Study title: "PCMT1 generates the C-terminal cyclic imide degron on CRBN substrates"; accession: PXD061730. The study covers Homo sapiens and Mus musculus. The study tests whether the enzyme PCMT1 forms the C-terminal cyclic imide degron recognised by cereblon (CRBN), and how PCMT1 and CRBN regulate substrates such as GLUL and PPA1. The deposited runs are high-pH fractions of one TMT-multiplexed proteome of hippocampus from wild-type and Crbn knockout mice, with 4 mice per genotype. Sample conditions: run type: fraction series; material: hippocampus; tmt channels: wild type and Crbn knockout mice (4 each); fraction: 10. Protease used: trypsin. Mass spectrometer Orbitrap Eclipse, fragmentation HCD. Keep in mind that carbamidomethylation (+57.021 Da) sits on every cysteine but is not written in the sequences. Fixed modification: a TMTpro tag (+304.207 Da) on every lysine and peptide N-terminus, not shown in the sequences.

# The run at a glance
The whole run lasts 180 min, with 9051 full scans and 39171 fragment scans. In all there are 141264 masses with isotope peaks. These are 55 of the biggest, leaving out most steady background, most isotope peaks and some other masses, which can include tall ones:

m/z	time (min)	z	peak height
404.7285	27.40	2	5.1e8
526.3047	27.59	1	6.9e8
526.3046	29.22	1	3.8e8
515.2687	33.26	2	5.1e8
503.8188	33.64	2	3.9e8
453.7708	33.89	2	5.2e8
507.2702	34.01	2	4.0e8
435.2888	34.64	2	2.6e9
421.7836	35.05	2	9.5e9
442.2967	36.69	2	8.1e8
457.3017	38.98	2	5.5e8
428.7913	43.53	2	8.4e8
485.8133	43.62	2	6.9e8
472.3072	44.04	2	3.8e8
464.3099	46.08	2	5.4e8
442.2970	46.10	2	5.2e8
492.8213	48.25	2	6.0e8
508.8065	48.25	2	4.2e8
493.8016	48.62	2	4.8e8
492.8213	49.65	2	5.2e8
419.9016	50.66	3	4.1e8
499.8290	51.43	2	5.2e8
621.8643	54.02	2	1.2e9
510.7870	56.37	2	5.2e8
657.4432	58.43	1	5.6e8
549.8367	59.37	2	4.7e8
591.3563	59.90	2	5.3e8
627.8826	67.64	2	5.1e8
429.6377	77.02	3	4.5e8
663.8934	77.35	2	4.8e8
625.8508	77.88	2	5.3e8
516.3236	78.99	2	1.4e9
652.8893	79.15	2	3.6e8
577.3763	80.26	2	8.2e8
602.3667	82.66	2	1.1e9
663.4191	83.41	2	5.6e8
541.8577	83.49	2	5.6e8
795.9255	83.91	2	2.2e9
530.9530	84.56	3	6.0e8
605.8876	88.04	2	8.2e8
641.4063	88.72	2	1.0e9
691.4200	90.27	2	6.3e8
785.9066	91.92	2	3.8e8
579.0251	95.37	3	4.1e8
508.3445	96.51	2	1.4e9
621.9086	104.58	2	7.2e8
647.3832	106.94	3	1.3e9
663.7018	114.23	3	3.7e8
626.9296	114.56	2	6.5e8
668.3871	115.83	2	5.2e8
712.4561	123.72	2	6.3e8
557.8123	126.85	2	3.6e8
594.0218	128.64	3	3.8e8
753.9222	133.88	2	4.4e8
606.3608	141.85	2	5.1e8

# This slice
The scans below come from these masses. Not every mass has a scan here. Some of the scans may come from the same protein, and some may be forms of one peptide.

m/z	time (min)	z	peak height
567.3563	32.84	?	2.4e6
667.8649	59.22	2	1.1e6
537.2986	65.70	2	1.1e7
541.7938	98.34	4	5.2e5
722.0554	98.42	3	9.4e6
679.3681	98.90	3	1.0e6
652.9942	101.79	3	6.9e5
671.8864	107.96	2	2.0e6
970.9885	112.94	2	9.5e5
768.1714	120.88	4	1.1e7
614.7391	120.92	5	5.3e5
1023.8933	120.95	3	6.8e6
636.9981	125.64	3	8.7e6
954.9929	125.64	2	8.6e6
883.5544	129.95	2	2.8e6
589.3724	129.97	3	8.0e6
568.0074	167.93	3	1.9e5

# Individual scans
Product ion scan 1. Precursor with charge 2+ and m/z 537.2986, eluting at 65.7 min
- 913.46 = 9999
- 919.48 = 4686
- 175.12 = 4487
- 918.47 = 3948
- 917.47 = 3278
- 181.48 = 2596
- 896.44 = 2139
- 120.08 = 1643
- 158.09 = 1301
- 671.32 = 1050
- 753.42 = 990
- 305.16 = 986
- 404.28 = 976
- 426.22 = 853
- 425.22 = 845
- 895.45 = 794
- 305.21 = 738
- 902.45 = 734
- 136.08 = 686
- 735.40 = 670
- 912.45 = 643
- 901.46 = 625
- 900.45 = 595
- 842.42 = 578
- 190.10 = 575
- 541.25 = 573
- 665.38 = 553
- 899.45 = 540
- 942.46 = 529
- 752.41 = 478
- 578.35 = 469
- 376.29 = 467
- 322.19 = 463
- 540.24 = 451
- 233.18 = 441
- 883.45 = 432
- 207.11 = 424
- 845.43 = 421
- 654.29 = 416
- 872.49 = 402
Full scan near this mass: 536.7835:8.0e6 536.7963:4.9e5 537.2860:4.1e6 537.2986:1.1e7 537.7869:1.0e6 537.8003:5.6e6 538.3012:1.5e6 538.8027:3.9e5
Ranking:
* VSSSSFR [firm, 99%]
From: Bifunctional coenzyme A synthase (Coasy, Q9DBL7)
Fragment annotation:
175.12  y1
322.19  y2
404.28  b1
578.35  b3
665.38  b4
752.41  b5
158.09  y1-NH3
305.16  y2-NH3
376.29  a1
120.08  immonium F
305.21  tag ion

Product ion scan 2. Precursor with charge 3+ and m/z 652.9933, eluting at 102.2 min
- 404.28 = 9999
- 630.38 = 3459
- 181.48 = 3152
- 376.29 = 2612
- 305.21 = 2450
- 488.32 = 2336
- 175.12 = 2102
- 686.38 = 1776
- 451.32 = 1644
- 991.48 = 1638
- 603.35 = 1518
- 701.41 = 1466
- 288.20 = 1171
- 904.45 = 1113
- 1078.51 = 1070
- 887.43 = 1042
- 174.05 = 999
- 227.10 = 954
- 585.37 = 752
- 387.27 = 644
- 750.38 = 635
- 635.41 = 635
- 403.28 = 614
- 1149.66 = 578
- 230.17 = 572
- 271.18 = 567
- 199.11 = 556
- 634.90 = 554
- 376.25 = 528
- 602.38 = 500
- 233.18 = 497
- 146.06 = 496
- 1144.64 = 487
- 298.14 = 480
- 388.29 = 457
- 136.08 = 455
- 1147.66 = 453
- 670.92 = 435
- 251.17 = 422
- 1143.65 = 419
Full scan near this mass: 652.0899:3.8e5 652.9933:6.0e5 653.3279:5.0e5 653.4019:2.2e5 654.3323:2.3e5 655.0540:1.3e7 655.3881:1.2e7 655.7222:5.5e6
Ranking:
* VPEANSSW[Dioxidation]M[Oxidation]DTVIR [good, 85%]
From: Dihydrolipoyllysine-residue acetyltransferase component of pyruvate dehydrogenase complex, mitochondrial (Dlat, Q8BMF4)
Fragment annotation:
175.12  y1
288.20  y2
387.27  y3
488.32  y4
603.35  y5
750.38  y6
404.28  b1
630.38  b3
701.41  b4
271.18  y2-NH3
686.38  y6-CH4SO
904.45  y7-CH4SO
991.48  y8-CH4SO
1078.51  y9-CH4SO
376.29  a1
602.38  a3
199.11  PE-CO internal
227.10  PE internal
298.14  PEA internal
305.21  tag ion

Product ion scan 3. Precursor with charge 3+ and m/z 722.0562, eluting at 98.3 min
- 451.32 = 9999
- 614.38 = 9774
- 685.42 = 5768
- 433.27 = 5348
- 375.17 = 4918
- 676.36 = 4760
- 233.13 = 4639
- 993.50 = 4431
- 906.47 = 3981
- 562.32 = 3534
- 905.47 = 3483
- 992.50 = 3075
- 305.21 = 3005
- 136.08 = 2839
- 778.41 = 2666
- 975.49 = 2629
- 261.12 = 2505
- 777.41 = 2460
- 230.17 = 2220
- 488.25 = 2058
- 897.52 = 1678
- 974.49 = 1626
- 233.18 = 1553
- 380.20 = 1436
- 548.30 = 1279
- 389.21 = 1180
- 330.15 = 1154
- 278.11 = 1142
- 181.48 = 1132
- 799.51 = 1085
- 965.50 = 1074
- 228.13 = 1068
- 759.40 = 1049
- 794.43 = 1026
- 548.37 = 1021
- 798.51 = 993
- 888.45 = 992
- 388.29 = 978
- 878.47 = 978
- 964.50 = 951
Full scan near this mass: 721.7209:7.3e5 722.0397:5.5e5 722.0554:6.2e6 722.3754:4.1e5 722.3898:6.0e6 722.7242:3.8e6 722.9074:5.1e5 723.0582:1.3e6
Ranking:
* QENTQSPYNLAYK [firm, 99%]
From: Renin receptor (Atp6ap2, Q9CYN9)
Fragment annotation:
451.32  y1
614.38  y2
685.42  y3
798.51  y4
433.27  b1
562.32  b2
676.36  b3
777.41  b4
905.47  b5
992.50  b6
759.40  b4-H2O
974.49  b6-H2O
964.50  a6
228.13  NL internal
233.13  PY-CO internal
261.12  PY internal
278.11  YN internal
375.17  PYN internal
488.25  PYNL internal
136.08  immonium Y
305.21  tag ion
906.47  b5+i
965.50  a6+i

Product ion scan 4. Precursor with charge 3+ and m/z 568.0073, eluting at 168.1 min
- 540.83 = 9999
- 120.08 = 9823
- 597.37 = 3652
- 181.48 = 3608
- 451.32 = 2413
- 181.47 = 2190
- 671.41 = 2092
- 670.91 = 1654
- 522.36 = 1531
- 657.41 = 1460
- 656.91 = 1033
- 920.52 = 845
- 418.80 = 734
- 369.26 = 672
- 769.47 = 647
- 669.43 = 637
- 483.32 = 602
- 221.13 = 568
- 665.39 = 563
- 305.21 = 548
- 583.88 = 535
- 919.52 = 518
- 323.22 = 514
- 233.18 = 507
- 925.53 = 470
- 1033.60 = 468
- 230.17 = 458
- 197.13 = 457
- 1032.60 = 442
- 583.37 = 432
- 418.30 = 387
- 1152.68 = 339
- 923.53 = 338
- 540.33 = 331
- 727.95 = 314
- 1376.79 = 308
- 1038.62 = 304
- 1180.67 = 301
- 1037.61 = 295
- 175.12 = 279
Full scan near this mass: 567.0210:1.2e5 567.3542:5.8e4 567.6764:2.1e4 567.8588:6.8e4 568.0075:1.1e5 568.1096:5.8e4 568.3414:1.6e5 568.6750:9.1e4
Ranking: not identified

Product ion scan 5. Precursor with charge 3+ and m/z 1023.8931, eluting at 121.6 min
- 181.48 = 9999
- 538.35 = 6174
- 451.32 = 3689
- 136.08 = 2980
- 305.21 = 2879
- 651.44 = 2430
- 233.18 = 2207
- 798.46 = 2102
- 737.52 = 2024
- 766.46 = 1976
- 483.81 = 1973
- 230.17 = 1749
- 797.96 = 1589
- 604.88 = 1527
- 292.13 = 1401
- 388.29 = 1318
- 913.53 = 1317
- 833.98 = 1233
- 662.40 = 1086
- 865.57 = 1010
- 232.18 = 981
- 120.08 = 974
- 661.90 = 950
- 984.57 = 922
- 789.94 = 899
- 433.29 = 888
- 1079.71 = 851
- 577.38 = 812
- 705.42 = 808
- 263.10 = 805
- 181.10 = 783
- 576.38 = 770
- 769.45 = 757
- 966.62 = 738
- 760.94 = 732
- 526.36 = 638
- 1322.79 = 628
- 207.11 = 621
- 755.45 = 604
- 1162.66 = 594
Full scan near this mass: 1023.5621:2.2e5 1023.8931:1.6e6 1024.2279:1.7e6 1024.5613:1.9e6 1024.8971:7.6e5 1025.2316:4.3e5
Ranking:
* KQTIENSQGAYQEAFDISK [firm, 99%]
From: 14-3-3 protein theta (Ywhaq, P68254)
Fragment annotation:
451.32  y1
538.35  y2
651.44  y3
766.46  y4
913.53  y5
984.57  y6
737.52  b1
865.57  b2
433.29  b2^2
966.62  b3
483.81  b3^2
1079.71  b4
604.88  b5^2
1322.79  b6
661.90  b6^2
705.42  b7^2
769.45  b8^2
797.96  b9^2
760.94  b8-NH3^2
263.10  FD internal
292.13  YQ internal
120.08  immonium F
136.08  immonium Y
305.21  tag ion
662.40  b6^2+i
798.46  b9^2+i

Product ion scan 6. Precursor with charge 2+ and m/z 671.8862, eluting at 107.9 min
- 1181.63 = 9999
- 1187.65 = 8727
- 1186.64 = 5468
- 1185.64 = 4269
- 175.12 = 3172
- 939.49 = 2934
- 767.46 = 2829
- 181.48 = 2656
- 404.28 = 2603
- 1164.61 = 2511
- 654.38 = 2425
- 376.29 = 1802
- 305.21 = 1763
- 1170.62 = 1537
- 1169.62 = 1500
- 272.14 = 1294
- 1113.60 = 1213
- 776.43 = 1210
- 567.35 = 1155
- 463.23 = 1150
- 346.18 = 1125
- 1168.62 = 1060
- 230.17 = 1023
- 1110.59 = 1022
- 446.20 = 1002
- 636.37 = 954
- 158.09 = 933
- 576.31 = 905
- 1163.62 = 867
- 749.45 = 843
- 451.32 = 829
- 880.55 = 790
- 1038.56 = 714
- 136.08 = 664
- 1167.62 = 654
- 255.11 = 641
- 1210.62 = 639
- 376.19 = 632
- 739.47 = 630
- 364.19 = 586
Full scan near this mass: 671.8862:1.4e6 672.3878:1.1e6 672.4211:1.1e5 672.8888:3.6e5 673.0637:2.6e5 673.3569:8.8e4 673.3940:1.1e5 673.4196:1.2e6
Ranking:
* VYSLLSSNR [firm, 99%]
From: Kelch-like protein 22 (Klhl22, Q99JN2)
Fragment annotation:
175.12  y1
376.19  y3
463.23  y4
576.31  y5
776.43  y7
939.49  y8
404.28  b1
567.35  b2
654.38  b3
767.46  b4
880.55  b5
158.09  y1-NH3
272.14  y2-NH3
446.20  y4-NH3
636.37  b3-H2O
749.45  b4-H2O
376.29  a1
739.47  a4
346.18  YSL-H2O internal
364.19  YSL internal
136.08  immonium Y
305.21  tag ion

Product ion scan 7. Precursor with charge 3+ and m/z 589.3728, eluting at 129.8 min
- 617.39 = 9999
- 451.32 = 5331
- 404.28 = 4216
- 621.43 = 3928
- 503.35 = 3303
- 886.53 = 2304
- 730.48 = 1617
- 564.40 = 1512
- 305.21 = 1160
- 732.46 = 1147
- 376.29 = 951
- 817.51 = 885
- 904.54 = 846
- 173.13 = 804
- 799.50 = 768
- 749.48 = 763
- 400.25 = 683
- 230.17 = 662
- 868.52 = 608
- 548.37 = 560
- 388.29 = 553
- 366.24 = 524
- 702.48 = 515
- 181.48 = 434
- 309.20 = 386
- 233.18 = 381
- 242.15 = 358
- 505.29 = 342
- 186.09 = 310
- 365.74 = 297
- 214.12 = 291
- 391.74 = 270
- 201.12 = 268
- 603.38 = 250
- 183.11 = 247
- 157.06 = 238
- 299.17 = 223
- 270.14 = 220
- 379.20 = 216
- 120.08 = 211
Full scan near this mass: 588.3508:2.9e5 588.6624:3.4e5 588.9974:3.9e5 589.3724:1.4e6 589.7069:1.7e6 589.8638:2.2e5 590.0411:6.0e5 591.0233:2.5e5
Ranking:
* VVNISSLQGLK [firm, 99%]
From: Carbonyl reductase [NADPH] 3 (Cbr3, Q8K354)
Fragment annotation:
451.32  y1
564.40  y2
621.43  y3
749.48  y4
404.28  b1
503.35  b2
617.39  b3
730.48  b4
817.51  b5
904.54  b6
732.46  y4-NH3
799.50  b5-H2O
886.53  b6-H2O
376.29  a1
702.48  a4
173.13  IS-CO internal
183.11  IS-H2O internal
186.09  QG internal
201.12  IS internal
214.12  VN internal
242.15  LQ internal
299.17  LQG internal
305.21  tag ion

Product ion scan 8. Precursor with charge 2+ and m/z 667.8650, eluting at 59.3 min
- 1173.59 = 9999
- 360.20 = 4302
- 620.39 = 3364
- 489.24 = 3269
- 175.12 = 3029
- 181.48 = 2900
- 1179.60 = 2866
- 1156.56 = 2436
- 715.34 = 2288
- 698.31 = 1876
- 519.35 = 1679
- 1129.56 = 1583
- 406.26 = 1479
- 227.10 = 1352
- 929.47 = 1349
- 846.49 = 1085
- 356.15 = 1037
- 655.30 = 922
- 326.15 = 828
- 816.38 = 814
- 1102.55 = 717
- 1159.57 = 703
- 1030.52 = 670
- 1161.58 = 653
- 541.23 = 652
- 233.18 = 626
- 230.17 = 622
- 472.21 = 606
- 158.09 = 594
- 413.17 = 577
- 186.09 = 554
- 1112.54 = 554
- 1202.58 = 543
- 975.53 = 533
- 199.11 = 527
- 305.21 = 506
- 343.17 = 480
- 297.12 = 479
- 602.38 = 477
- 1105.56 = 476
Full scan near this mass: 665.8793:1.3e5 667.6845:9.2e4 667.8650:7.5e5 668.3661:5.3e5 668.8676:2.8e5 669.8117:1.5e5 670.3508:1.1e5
Ranking:
* TLTPEEGQR [firm, 99%]
From: Signal transducer and activator of transcription (Stat2, Q3UDU1)
Fragment annotation:
175.12  y1
360.20  y3
489.24  y4
715.34  y6
816.38  y7
929.47  y8
406.26  b1
519.35  b2
620.39  b3
846.49  b5
975.53  b6
158.09  y1-NH3
343.17  y3-NH3
472.21  y4-NH3
698.31  y6-NH3
602.38  b3-H2O
186.09  GQ internal
199.11  TP internal
227.10  PE internal
356.15  PEE internal
413.17  PEEG internal
541.23  PEEGQ internal
305.21  tag ion

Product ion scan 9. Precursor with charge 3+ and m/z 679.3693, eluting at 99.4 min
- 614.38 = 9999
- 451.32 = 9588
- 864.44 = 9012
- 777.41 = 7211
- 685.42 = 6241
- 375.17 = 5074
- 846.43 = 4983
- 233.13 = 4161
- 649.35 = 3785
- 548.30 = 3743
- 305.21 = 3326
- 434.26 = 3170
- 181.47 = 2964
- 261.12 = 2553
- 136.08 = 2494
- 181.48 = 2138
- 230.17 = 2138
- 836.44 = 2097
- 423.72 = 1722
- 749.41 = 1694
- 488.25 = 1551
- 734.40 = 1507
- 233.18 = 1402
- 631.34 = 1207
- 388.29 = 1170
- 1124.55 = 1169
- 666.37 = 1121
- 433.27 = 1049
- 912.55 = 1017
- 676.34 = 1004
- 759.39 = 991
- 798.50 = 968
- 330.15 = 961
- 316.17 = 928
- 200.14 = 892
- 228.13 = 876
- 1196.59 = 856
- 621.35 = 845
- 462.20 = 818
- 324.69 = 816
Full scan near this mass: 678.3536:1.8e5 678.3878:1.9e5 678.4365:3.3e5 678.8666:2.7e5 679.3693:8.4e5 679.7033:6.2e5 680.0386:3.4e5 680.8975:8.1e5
Compared with scan 3, this peptide measures about 128.06 Da lighter. The peaks in common include scan 3's y1, y2, y3 and y4. Shifted by that mass: that scan's b2 to 434.26 (b1 here), b3 to 548.30 (b2 here), b4 to 649.35 (b3 here), b5 to 777.41 (b4 here), b6 to 864.44 (b5 here).
Ranking:
* ENTQSPYNLAYK [firm, 99%]
From: Renin receptor (Atp6ap2, Q9CYN9)
Fragment annotation:
451.32  y1
614.38  y2
685.42  y3
798.50  y4
912.55  y5
434.26  b1
548.30  b2
649.35  b3
777.41  b4
864.44  b5
1124.55  b7
631.34  b3-H2O
759.39  b4-H2O
846.43  b5-H2O
621.35  a3
749.41  a4
836.44  a5
200.14  NL-CO internal
228.13  NL internal
233.13  PY-CO internal
261.12  PY internal
375.17  PYN internal
462.20  SPYN internal
488.25  PYNL internal
136.08  immonium Y
305.21  tag ion

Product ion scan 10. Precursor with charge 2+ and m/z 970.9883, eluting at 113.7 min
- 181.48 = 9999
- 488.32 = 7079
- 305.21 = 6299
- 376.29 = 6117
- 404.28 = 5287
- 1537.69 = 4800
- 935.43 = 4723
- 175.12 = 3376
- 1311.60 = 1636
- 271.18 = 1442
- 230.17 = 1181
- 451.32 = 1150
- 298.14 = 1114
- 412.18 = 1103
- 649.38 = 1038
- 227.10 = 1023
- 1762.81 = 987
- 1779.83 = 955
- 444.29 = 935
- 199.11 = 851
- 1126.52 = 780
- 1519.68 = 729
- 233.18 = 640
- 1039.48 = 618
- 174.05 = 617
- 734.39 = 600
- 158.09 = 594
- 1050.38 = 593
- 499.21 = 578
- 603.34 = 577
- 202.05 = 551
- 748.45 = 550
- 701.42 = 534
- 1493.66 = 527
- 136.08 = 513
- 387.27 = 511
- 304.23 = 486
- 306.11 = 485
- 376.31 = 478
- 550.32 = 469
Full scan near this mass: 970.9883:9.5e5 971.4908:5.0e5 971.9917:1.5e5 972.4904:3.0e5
Relative to scan 2, the neutral mass is about 16.00 Da lighter. Recurring here: scan 2's b1, b4, y1, y3, y4 and y5. Shifted by that mass: scan 2's y6 to 734.39.
Ranking:
* VPEANSSW[Dioxidation]MDTVIR [good, 85%]
From: Dihydrolipoyllysine-residue acetyltransferase component of pyruvate dehydrogenase complex, mitochondrial (Dlat, Q8BMF4)
Fragment annotation:
175.12  y1
387.27  y3
488.32  y4
603.34  y5
734.39  y6
1039.48  y8
1126.52  y9
1311.60  y11
1537.69  y13
404.28  b1
701.42  b4
158.09  y1-NH3
271.18  y2-NH3
935.43  y7-NH3
1519.68  y13-H2O
376.29  a1
199.11  PE-CO internal
227.10  PE internal
298.14  PEA internal
306.11  SW[Dioxidation] internal
412.18  PEAN internal
499.21  PEANS internal
305.21  tag ion

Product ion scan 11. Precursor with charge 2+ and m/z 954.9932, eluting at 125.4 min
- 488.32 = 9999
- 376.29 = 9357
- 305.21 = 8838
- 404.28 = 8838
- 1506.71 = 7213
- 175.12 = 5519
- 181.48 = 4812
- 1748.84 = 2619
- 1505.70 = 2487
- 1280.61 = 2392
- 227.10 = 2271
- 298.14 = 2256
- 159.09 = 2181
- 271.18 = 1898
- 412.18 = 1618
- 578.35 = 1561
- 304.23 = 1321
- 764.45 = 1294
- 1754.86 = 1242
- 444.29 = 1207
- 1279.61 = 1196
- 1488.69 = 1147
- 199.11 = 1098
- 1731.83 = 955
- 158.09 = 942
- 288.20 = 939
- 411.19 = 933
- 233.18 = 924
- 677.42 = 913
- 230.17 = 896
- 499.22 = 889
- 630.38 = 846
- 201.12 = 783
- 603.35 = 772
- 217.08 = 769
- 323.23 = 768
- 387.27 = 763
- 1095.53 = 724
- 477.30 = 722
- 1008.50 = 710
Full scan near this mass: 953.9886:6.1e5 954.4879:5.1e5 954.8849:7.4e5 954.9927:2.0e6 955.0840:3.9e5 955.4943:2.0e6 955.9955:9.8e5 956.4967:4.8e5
Compared with scan 10, the neutral mass is about 31.99 Da lighter. The peaks in common include scan 10's b1, y1, y3, y4 and y5. Shifted by that mass: scan 10's y11 to 1279.61, y13 to 1505.70.
Ranking:
* VPEANSSWMDTVIR [firm, 99%]
From: Dihydrolipoyllysine-residue acetyltransferase component of pyruvate dehydrogenase complex, mitochondrial (Dlat, Q8BMF4)
Fragment annotation:
175.12  y1
288.20  y2
387.27  y3
488.32  y4
603.35  y5
1279.61  y11
1505.70  y13
404.28  b1
630.38  b3
158.09  y1-NH3
271.18  y2-NH3
376.29  a1
199.11  PE-CO internal
201.12  TV internal
217.08  DT internal
227.10  PE internal
298.14  PEA internal
412.18  PEAN internal
499.22  PEANS internal
159.09  immonium W
305.21  tag ion

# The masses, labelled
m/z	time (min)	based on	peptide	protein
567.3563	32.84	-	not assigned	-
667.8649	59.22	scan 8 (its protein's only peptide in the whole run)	TLTPEEGQR	Stat2 (rests on one peptide)
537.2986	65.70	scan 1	VSSSSFR	Coasy
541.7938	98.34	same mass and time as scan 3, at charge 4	QENTQSPYNLAYK	Atp6ap2
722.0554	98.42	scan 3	QENTQSPYNLAYK	Atp6ap2
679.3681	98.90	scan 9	ENTQSPYNLAYK	Atp6ap2
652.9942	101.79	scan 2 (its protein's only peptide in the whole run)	VPEANSSW[Dioxidation]M[Oxidation]DTVIR	Dlat (rests on one peptide)
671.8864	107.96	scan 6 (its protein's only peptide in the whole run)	VYSLLSSNR	Klhl22 (rests on one peptide)
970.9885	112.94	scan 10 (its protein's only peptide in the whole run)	VPEANSSW[Dioxidation]MDTVIR	Dlat (rests on one peptide)
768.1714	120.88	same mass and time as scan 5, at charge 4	KQTIENSQGAYQEAFDISK	Ywhaq
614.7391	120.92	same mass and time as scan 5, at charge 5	KQTIENSQGAYQEAFDISK	Ywhaq
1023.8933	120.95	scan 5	KQTIENSQGAYQEAFDISK	Ywhaq
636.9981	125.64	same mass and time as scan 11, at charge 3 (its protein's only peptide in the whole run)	VPEANSSWMDTVIR	Dlat (rests on one peptide)
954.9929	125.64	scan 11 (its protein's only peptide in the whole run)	VPEANSSWMDTVIR	Dlat (rests on one peptide)
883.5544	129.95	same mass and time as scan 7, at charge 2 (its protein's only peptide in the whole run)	VVNISSLQGLK	Cbr3 (rests on one peptide)
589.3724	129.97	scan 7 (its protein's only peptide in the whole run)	VVNISSLQGLK	Cbr3 (rests on one peptide)
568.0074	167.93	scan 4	not assigned	-

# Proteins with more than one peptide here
- Scans 3 and 9: 2 peptides of Renin receptor (Atp6ap2, Q9CYN9). These scans cover residues 286-298 of its 350 residues.